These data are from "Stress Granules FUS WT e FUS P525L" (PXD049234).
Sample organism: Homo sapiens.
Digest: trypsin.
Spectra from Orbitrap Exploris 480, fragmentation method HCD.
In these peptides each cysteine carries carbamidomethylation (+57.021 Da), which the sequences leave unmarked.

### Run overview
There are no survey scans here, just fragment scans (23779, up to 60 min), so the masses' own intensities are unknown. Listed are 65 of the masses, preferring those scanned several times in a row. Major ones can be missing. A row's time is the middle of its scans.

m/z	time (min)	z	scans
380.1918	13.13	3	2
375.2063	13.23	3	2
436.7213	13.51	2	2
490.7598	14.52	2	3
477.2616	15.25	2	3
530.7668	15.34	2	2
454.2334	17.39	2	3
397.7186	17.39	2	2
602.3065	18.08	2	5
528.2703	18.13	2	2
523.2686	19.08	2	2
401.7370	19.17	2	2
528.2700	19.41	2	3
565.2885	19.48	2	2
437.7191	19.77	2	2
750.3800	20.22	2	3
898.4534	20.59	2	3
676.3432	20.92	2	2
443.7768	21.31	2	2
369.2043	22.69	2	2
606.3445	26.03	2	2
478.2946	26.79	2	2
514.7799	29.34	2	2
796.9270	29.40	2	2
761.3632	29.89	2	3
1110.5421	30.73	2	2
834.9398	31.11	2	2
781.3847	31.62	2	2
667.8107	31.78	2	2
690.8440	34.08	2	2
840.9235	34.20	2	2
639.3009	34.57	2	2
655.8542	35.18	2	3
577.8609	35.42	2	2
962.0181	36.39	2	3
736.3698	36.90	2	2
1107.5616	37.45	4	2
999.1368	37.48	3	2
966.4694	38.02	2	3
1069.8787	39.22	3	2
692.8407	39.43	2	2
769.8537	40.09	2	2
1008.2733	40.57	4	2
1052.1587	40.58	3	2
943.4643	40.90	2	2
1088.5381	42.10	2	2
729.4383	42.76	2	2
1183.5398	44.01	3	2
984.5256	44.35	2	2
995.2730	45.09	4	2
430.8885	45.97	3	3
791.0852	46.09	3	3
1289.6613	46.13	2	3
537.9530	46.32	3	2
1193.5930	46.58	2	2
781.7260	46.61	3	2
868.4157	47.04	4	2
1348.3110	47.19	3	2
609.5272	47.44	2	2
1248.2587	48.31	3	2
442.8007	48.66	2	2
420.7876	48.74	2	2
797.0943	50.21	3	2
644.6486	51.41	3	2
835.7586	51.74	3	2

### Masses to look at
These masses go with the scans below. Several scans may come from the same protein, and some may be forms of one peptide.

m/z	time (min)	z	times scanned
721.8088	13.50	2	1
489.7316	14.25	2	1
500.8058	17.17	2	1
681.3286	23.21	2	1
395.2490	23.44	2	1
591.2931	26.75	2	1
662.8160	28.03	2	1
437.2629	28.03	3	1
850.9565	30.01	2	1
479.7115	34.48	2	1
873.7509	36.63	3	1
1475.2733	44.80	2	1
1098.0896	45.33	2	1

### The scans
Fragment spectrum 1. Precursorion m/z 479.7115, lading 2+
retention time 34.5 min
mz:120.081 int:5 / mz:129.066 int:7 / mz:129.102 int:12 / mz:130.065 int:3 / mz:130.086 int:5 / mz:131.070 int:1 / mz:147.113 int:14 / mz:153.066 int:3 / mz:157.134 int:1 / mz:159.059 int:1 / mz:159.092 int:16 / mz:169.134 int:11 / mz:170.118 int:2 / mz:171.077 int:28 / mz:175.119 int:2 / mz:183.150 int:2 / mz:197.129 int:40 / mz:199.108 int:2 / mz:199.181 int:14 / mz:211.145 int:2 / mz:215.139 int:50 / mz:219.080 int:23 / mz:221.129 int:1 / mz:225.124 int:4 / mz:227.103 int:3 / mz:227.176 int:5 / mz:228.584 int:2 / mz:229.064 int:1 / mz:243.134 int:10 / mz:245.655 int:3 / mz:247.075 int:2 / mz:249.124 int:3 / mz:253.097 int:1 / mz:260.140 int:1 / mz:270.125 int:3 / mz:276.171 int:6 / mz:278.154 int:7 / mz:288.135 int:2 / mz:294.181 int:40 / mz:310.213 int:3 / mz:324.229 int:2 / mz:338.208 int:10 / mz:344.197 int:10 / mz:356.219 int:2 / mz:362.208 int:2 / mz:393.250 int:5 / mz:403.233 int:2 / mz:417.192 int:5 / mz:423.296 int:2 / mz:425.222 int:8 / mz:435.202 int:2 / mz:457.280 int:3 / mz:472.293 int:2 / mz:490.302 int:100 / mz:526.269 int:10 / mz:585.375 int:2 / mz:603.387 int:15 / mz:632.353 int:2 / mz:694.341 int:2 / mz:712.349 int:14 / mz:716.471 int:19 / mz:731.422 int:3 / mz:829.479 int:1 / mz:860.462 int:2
Identified fragments:
ion	m/z
F immonium	120.081
y1-H2O	129.102
y1-NH3	130.086
y1	147.113
W immonium	159.092
a2	219.080
b2-H2O	229.064
b2	247.075
y2	278.154
y3	425.222
y4	526.269
y5-H2O	694.341
y5	712.349
Sequences that fit:
  DMWTFMK | 99%
Further peaks fit a co-eluting peptide: EILIPVFK [z=2] - b2 243.134, y2 294.181, b3 356.219, y3 393.250, y4 490.302, y5 603.387, y6 716.471

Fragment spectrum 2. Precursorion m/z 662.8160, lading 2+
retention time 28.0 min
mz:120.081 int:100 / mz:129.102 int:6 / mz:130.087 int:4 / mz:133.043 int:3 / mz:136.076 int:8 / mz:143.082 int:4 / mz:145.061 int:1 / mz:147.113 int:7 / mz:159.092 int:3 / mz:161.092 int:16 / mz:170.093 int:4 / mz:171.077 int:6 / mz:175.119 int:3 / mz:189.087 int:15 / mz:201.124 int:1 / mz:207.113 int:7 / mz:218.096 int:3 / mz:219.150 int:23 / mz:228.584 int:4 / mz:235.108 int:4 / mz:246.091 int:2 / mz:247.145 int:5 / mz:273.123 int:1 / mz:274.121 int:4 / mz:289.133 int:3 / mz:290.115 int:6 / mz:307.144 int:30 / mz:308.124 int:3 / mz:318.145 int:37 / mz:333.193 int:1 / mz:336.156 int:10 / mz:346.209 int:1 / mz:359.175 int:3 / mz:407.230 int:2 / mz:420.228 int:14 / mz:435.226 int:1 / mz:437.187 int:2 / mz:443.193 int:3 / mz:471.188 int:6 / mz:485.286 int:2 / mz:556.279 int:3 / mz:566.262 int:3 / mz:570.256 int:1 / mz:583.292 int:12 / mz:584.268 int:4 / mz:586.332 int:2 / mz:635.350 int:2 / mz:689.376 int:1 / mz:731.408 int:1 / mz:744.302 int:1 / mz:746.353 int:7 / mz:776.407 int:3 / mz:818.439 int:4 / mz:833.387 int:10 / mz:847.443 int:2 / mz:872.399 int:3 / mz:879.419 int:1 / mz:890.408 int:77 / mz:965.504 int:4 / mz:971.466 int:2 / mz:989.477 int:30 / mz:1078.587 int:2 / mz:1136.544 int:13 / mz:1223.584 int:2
Identified fragments:
ion	m/z
F immonium	120.081
y1-H2O	129.102
y1-NH3	130.087
C(cam) immonium	133.043
Y immonium	136.076
int. GS	145.061
y1	147.113
a2	161.092
b2-H2O	171.077
b2	189.087
int. SF-CO	207.113
int. FV-CO	219.150
int. SF	235.108
int. FV	247.145
int. LC	274.121
y2-H2O	289.133
y2-NH3	290.115
y2	307.144
int. GSY	308.124
b3-H2O	318.145
b3	336.156
a4	407.230
y3	420.228
b4	435.226
int. YLC	437.187
int. GSYY	471.188
y4-NH3	566.262
y4	583.292
y5	746.353
y6	833.387
y7-H2O	872.399
y7	890.408
y8-H2O	971.466
y8	989.477
y9	1136.544
y10	1223.584
Sequences that fit:
  TSFVGSYYLCK | 99%
Further peaks fit a co-eluting peptide: NMLFSGTNIAAGK [z=2] - b2 246.091, y4 346.209, b3 359.175, y8 731.408, y9 818.439, y10 965.504, y11 1078.587

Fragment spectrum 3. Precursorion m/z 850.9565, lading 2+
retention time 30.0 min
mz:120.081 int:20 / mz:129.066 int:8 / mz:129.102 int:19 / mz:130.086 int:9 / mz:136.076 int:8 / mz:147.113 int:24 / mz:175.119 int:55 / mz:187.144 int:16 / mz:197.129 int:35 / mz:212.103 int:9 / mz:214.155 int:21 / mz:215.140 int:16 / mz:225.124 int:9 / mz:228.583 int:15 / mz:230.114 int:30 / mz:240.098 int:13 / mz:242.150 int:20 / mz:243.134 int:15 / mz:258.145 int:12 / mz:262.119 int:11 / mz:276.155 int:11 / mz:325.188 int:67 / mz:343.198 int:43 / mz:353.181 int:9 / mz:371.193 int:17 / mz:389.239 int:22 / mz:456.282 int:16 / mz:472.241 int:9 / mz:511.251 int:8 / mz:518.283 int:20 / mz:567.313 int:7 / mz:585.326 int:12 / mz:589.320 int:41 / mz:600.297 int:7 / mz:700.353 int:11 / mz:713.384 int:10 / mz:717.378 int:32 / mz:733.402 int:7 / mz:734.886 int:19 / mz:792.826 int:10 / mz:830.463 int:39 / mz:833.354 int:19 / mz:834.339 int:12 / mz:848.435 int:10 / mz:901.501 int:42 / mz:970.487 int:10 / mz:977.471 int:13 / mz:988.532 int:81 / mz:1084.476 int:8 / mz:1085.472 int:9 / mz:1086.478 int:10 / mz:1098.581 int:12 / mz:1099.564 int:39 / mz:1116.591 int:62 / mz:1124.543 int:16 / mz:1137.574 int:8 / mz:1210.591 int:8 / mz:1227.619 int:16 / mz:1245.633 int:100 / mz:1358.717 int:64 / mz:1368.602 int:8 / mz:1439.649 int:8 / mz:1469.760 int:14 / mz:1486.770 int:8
Identified fragments:
ion	m/z
y1-H2O	129.102
y1-NH3	130.086
y1	147.113
a2	187.144
b2-H2O	197.129
int. TQ-H2O	212.103
int. QL-CO	214.155
b2	215.140
int. LE-H2O	225.124
int. TQ	230.114
int. QL	242.150
int. LE	243.134
y2-H2O	258.145
y2	276.155
b3-H2O	325.188
b3	343.198
int. QLE-H2O	353.181
int. QLE	371.193
y3	389.239
b4	456.282
int. TQLE	472.241
y4	518.283
b5-H2O	567.313
b5	585.326
y5	589.320
y6-NH3	700.353
b6	713.384
y6	717.378
y13-H2O(2+)	734.886
y7	830.463
y8	901.501
y9	988.532
y10-H2O	1098.581
y10-NH3	1099.564
y10	1116.591
y11-H2O	1227.619
y11	1245.633
y12	1358.717
y13-NH3	1469.760
y13	1486.770
Sequences that fit:
  LTQLEQSALQAELEK | 99%

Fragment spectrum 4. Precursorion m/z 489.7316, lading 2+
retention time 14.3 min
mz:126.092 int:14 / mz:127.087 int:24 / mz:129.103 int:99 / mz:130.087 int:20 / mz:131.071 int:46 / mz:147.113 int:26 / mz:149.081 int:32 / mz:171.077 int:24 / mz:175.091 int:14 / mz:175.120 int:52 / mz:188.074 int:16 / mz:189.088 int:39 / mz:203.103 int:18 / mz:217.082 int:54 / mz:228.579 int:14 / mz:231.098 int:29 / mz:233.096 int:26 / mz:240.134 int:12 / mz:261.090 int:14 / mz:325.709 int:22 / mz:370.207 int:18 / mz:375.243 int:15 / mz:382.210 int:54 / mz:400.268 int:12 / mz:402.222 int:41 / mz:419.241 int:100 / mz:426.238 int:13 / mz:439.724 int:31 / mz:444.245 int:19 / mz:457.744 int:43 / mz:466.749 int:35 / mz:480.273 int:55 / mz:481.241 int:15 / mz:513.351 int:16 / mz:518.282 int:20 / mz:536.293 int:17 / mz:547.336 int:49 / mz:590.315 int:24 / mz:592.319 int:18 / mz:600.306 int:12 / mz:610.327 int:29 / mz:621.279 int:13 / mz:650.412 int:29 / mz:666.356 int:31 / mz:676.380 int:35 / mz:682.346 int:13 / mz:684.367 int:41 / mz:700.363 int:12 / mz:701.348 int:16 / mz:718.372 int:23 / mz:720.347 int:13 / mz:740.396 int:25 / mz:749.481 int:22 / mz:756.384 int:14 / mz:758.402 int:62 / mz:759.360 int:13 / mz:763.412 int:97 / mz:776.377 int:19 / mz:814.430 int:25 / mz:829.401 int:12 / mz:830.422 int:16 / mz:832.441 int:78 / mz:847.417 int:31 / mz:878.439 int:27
Identified fragments:
ion	m/z
y1-H2O	129.103
y1-NH3	130.087
y1	147.113
a2	233.096
b2	261.090
y5	590.315
y6-H2O	700.363
y6-NH3	701.348
y6	718.372
y7-H2O	829.401
y7	847.417
Sequences that fit:
  MEQSNLEK | 90%

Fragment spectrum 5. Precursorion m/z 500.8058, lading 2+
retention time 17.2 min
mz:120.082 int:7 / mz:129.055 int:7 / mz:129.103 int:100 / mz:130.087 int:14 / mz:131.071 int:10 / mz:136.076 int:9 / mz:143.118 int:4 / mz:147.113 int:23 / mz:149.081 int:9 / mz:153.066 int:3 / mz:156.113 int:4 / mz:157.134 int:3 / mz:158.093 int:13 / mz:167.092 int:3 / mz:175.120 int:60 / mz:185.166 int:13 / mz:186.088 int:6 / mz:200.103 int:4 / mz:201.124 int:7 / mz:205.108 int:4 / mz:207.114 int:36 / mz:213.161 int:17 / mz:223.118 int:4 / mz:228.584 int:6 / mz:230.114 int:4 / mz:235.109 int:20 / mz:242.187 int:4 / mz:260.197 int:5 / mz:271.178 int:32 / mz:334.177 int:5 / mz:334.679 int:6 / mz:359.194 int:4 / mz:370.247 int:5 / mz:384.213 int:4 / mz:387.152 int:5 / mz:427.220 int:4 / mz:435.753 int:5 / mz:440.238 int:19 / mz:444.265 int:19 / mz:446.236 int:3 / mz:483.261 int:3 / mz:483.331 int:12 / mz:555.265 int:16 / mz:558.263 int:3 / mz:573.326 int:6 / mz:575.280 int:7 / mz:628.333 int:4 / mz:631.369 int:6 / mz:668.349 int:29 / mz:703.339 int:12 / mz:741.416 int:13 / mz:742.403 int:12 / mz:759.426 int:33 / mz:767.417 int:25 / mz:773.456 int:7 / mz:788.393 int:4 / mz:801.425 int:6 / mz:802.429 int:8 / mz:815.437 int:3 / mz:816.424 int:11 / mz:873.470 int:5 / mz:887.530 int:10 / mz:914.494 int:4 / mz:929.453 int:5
Identified fragments:
ion	m/z
y1-H2O	129.103
y1-NH3	130.087
y1	147.113
b2	242.187
y2	260.197
b3	370.247
int. QEE	387.152
y7-NH3(2+)	435.753
y7(2+)	444.265
b5	628.333
y5	631.369
b6	741.416
y6-NH3	742.403
y6	759.426
y7	887.530
Sequences that fit:
  IKQEEILK | 99%

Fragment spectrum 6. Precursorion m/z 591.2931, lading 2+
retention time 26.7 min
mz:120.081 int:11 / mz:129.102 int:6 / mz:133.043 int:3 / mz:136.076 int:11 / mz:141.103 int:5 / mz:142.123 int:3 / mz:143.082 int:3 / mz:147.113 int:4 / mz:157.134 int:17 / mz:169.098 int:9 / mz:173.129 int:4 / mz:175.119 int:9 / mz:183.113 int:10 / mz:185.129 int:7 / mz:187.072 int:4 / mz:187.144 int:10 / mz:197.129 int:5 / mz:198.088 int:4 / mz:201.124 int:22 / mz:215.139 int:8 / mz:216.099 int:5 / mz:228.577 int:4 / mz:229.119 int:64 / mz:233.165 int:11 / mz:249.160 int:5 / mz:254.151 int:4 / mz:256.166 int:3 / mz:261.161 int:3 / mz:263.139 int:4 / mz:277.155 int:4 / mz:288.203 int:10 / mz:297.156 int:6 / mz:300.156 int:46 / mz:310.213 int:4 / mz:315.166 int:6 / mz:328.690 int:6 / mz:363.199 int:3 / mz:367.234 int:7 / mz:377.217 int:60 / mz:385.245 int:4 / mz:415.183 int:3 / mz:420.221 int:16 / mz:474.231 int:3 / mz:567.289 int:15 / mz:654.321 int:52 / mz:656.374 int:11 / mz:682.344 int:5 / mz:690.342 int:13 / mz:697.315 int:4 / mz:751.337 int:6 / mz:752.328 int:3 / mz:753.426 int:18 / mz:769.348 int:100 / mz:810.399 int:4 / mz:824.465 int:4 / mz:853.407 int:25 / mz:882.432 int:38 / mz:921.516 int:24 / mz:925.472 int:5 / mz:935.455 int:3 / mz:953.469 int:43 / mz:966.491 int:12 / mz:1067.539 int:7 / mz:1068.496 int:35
Identified fragments:
ion	m/z
F immonium	120.081
int. AL-CO	157.134
y1	175.119
int. AL	185.129
int. DA	187.072
a2	201.124
b2	229.119
b3	300.156
y3	363.199
int. DALD	415.183
y4	420.221
y5	567.289
y6	654.321
y7-H2O	751.337
y7-NH3	752.328
y7	769.348
y8	882.432
y9-H2O	935.455
y9	953.469
y10	1068.496
Sequences that fit:
  LDALDSFGSTR | 99%

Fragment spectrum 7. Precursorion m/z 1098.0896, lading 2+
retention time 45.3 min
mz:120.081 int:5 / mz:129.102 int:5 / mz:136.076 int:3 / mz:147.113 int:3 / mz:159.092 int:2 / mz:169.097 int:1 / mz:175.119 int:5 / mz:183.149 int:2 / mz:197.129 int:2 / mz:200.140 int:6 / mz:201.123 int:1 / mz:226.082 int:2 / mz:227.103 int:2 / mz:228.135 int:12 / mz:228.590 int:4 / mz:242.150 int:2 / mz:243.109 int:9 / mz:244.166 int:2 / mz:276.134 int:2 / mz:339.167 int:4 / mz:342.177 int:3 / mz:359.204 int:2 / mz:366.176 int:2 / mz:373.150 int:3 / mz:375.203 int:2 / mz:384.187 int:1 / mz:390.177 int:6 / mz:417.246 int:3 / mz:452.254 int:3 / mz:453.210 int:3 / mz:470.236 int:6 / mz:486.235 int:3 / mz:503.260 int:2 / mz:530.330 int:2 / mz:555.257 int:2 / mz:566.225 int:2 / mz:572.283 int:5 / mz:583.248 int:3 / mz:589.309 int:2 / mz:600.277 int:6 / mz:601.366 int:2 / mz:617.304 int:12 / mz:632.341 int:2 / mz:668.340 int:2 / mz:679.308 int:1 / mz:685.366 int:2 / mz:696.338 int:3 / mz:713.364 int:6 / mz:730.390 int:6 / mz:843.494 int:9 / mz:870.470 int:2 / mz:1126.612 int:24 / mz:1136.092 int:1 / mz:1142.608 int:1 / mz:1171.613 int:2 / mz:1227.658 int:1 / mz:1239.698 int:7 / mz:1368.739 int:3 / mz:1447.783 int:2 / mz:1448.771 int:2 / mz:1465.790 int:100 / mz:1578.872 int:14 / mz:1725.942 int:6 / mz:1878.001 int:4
Identified fragments:
ion	m/z
F immonium	120.081
int. PA	169.097
y1	175.119
a2	200.140
int. PE	227.103
b2	228.135
int. NQ	243.109
int. QF	276.134
b3	342.177
int. NQF	390.177
y3	417.246
b4-NH3	453.210
b4	470.236
int. LNQF	503.260
y4	530.330
a5	589.309
b5-NH3	600.277
y5	601.366
b5	617.304
b6-NH3	713.364
b6	730.390
y7	843.494
y10	1126.612
y11	1239.698
y12	1368.739
y13-NH3	1448.771
y14	1578.872
y15	1725.942
Sequences that fit:
  NLNQFLPELPADLEAILER | 99%

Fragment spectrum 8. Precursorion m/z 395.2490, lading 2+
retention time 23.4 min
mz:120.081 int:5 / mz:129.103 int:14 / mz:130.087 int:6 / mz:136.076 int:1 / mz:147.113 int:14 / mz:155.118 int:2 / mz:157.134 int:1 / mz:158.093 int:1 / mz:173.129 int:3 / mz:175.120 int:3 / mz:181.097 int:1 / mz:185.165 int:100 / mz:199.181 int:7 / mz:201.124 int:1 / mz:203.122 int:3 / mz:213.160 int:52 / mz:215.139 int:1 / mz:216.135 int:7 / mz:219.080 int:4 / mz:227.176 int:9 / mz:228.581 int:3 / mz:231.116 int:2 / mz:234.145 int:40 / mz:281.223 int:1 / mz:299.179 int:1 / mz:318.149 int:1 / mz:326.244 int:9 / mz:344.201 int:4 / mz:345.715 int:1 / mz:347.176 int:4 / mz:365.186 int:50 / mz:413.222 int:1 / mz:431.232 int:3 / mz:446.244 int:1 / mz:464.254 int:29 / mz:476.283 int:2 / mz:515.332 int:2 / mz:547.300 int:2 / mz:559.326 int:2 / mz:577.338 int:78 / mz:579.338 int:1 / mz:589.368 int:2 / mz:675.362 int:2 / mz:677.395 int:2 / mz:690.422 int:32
Identified fragments:
ion	m/z
y1-H2O	129.103
y1-NH3	130.087
y1	147.113
a2	185.165
int. LL-CO	199.181
int. VM-CO	203.122
b2	213.160
y2-H2O	216.135
int. MS	219.080
int. LL	227.176
int. VM	231.116
y2	234.145
int. VMS	318.149
b3	326.244
int. LVM	344.201
y6(2+)	345.715
y3-H2O	347.176
y3	365.186
int. LVMS	431.232
y4-H2O	446.244
y4	464.254
y5-H2O	559.326
y5	577.338
y6	690.422
Sequences that fit:
  VLLVMSK | 99%

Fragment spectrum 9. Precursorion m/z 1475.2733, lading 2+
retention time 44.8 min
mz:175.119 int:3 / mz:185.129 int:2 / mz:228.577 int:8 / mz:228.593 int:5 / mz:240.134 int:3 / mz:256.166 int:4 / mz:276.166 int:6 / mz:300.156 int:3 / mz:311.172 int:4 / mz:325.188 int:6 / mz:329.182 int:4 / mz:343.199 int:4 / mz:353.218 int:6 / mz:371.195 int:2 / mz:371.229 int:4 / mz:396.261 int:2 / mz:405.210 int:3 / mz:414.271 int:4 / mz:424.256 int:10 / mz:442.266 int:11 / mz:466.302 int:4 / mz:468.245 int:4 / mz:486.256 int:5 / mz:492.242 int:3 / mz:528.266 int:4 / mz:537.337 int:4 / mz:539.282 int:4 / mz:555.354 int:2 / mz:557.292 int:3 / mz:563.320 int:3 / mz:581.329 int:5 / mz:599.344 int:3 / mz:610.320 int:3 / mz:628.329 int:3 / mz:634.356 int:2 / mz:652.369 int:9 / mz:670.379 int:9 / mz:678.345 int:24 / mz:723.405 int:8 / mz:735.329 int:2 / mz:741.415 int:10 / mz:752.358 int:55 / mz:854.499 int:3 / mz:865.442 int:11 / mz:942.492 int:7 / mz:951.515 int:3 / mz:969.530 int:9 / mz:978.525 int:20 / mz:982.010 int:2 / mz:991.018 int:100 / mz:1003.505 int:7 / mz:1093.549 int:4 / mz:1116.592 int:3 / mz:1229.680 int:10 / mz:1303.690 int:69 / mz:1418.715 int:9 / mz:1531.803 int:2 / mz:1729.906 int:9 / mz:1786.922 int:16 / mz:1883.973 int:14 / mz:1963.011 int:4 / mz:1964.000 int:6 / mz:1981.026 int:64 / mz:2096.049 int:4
Identified fragments:
ion	m/z
y1	175.119
b2	185.129
b3	256.166
y2	276.166
int. LDA	300.156
b4-H2O	325.188
int. AASV	329.182
b4	343.199
int. ASVL	371.229
y3	405.210
a5	414.271
b5-H2O	424.256
b5	442.266
y4	492.242
b6-H2O	537.337
b6	555.354
int. PPGPTL	563.320
b7-H2O	652.369
b7	670.379
b8-H2O	723.405
y6-NH3	735.329
b8	741.415
y6	752.358
b9	854.499
y7	865.442
y17(2+)	942.492
b10-H2O	951.515
b10	969.530
y8	978.525
y18-H2O(2+)	982.010
y18(2+)	991.018
y9	1093.549
y11	1303.690
y12	1418.715
y13	1531.803
y15	1729.906
y16	1786.922
y17	1883.973
y18-H2O	1963.011
y18-NH3	1964.000
y18	1981.026
y19	2096.049
Sequences that fit:
  LAASVLDALDPPGPTLDPLDLLPYSETR | 99%

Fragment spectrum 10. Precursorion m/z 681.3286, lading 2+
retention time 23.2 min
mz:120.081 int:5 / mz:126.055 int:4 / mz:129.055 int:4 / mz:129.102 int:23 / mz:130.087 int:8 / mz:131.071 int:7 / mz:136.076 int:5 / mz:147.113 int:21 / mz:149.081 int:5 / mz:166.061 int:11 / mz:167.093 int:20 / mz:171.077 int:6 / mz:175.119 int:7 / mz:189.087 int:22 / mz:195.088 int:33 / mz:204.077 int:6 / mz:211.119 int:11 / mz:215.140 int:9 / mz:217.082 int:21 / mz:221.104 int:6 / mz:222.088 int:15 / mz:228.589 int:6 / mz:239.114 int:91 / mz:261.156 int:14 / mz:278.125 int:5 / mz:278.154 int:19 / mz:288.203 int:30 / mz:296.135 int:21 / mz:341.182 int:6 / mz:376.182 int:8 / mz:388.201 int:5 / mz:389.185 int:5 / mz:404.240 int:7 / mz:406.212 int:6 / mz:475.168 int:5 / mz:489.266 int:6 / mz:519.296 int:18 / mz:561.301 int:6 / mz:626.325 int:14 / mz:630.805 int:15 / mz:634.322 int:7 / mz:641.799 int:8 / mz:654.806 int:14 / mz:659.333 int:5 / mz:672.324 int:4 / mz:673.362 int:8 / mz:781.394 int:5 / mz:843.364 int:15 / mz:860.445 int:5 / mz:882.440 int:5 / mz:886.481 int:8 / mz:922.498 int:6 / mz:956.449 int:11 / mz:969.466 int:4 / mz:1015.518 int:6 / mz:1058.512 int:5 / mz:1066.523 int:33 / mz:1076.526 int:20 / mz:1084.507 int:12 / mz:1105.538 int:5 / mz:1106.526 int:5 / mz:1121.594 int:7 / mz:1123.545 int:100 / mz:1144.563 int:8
Identified fragments:
ion	m/z
F immonium	120.081
y1-H2O	129.102
y1-NH3	130.087
y1	147.113
int. HG-CO	167.093
int. ST-H2O	171.077
int. ST	189.087
int. HG	195.088
a2	211.119
b2-H2O	221.104
b2	239.114
b3-H2O	278.125
y2	278.154
b3	296.135
y3-H2O	388.201
y3-NH3	389.185
y3	406.212
y4	519.296
y11(2+)	630.805
y5	634.322
p-H2O(2+)	672.324
y6	781.394
b8	843.364
y7	882.440
b9	956.449
y8	969.466
y9	1066.523
b10	1084.507
y10-H2O	1105.538
y10-NH3	1106.526
y10	1123.545
Sequences that fit:
  THGPSTFDLQMK | 99%

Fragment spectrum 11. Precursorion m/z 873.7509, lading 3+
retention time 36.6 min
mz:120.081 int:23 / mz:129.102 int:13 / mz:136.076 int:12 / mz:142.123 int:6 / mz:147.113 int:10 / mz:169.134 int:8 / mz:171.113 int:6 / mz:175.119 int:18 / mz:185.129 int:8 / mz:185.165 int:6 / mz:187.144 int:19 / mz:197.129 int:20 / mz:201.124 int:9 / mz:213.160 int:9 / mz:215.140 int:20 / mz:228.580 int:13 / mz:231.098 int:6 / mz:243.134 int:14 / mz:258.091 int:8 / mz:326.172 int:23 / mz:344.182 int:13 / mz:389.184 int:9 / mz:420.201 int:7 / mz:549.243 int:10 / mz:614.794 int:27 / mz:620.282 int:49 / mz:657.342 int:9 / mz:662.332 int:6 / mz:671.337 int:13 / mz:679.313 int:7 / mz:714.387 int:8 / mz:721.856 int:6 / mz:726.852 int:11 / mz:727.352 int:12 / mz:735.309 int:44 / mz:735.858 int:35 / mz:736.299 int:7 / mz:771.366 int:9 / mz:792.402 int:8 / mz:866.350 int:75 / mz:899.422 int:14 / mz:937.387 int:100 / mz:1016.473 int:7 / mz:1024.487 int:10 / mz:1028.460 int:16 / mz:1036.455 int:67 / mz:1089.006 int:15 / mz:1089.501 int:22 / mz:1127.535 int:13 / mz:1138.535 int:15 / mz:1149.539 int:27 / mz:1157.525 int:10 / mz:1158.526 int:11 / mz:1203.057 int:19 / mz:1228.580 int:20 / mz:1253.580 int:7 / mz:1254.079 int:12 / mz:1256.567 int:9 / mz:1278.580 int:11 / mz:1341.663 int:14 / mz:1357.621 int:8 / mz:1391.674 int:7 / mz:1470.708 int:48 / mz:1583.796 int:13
Identified fragments:
ion	m/z
int. VA	171.113
y1	175.119
int. IV-CO	185.165
a2	187.144
b2-H2O	197.129
int. IV	213.160
b2	215.140
int. TE	231.098
int. LE	243.134
b3-H2O	326.172
b3	344.182
y3	420.201
y4	549.243
b10(2+)	614.794
y5	620.282
b11-H2O(2+)	662.332
b11(2+)	671.337
b12-H2O(2+)	726.852
b12-H2O(2+) iso1	727.352
y6	735.309
b12(2+)	735.858
b13(2+)	792.402
y7	866.350
y8	937.387
y17(2+)	1024.487
y9	1036.455
y18(2+)	1089.006
y18(2+) iso1	1089.501
y19(2+)	1138.535
y10	1149.539
y20(2+)	1203.057
b10	1228.580
y21(2+)	1253.580
y21(2+) iso1	1254.079
y11	1278.580
b11	1341.663
y12	1391.674
b12	1470.708
b13	1583.796
Sequences that fit:
  LTEVEQERDQLEIVAMDAENMR | 99%

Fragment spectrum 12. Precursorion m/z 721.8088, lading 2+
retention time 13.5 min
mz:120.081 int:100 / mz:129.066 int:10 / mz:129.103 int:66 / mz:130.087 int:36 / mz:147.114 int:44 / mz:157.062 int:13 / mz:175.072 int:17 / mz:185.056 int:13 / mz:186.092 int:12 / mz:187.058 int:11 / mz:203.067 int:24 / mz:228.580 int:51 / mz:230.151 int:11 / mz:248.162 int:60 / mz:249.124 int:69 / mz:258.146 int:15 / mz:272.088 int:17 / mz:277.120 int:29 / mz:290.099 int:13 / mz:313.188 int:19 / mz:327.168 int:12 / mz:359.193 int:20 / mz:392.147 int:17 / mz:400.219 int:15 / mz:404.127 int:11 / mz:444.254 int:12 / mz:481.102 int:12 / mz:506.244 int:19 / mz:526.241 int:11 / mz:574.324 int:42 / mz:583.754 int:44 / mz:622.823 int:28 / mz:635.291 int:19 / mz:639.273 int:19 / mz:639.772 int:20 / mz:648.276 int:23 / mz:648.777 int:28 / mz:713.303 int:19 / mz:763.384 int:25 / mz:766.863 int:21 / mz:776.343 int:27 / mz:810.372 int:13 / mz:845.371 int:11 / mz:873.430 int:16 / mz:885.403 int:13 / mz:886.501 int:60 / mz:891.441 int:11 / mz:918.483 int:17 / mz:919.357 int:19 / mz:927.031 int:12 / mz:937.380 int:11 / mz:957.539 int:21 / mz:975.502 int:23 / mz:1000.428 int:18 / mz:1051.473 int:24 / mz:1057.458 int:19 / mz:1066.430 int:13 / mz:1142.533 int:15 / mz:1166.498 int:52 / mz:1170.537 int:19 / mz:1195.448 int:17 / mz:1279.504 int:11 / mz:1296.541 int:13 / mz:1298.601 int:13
Identified fragments:
ion	m/z
F immonium	120.081
y1-H2O	129.103
y1-NH3	130.087
y1	147.114
y2-H2O	230.151
y2	248.162
a2	249.124
int. KE	258.146
b2	277.120
y3-H2O	359.193
b3	392.147
int. DCQ	404.127
y4	506.244
y8(2+)	526.241
y9(2+)	583.754
y5	635.291
y10-H2O(2+)	639.273
y10-NH3(2+)	639.772
y10(2+)	648.276
y10(2+) iso1	648.777
p-NH3(2+)	713.303
y6	763.384
y7-H2O	873.430
y7	891.441
b7-H2O	919.357
b7	937.380
y8	1051.473
b8	1066.430
y9	1166.498
b9	1195.448
b10-NH3	1279.504
Sequences that fit:
  FEDCQKEEETK | 99%

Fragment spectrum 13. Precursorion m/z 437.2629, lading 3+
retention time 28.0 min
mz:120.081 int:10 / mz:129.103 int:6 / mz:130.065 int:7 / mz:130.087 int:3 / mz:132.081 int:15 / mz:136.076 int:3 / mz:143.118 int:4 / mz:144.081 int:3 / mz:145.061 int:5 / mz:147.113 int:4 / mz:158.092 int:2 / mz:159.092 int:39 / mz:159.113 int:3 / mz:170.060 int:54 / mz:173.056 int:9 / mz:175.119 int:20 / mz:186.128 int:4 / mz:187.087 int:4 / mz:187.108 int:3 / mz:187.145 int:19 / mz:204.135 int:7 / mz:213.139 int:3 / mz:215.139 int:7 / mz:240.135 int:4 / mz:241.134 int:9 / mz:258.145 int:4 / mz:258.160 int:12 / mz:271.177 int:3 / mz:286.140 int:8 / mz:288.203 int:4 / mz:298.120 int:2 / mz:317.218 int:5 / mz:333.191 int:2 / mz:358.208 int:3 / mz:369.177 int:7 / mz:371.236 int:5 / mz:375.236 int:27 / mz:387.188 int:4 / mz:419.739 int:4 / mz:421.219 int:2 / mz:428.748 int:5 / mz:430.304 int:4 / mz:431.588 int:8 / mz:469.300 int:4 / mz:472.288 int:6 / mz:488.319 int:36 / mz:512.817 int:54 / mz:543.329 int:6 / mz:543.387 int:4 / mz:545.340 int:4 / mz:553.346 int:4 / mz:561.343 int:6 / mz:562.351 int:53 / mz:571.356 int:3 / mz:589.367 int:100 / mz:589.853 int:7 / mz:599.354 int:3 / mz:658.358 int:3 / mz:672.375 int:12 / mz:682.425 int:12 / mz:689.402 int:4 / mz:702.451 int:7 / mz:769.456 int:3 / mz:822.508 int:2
Identified fragments:
ion	m/z
y1-NH3	158.092
W immonium	159.092
y1	175.119
a2	258.160
y2-NH3	271.177
y2	288.203
y3-NH3	358.208
y3	375.236
p-NH3(3+)	431.588
y8(2+)	469.300
y4	472.288
y9(2+)	512.817
y10-H2O(2+)	553.346
y10(2+)	562.351
y6	682.425
Sequences that fit:
  WVSVRPLPSIR | 99%
Further peaks fit a co-eluting peptide: DGLTLSLR [z=2] - b2 173.056, b3 286.140, b4 387.188, y4 488.319, y5 589.367, y6 702.451

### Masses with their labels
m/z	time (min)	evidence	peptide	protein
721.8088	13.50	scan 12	FEDCQKEEETK	CNTRL
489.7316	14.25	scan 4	MEQSNLEK	CNTRL
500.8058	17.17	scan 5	IKQEEILK	CNTRL
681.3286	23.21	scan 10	THGPSTFDLQMK	ZC3H7B
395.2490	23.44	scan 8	VLLVMSK	ZC3H7B
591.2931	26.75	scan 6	LDALDSFGSTR	ZC3H7B
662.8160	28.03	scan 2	TSFVGSYYLCK	ZC3H7B
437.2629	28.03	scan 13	WVSVRPLPSIR	ZC3H7B
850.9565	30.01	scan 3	LTQLEQSALQAELEK	CNTRL
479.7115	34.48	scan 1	DMWTFMK	ZC3H7B
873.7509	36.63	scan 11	LTEVEQERDQLEIVAMDAENMR	CNTRL
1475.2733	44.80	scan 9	LAASVLDALDPPGPTLDPLDLLPYSETR	ZC3H7B
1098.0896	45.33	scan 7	NLNQFLPELPADLEAILER	CNTRL

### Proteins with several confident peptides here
- Scans 1, 2, 6, 8, 9, 10 and 13: 7 peptides of Zinc finger CCCH domain-containing protein 7B (ZC3H7B, Q9UGR2). These scans cover residues 331-369, 476-486, 683-694, 730-736, 741-751 and 785-791 of its 977 residues.
- Scans 3, 4, 5, 7, 11 and 12: 6 peptides of Centriolin (CNTRL, Q7Z7A1). These scans cover residues 653-674, 732-746, 1513-1520, 1819-1826, 1915-1925 and 2174-2192 of its 2325 residues.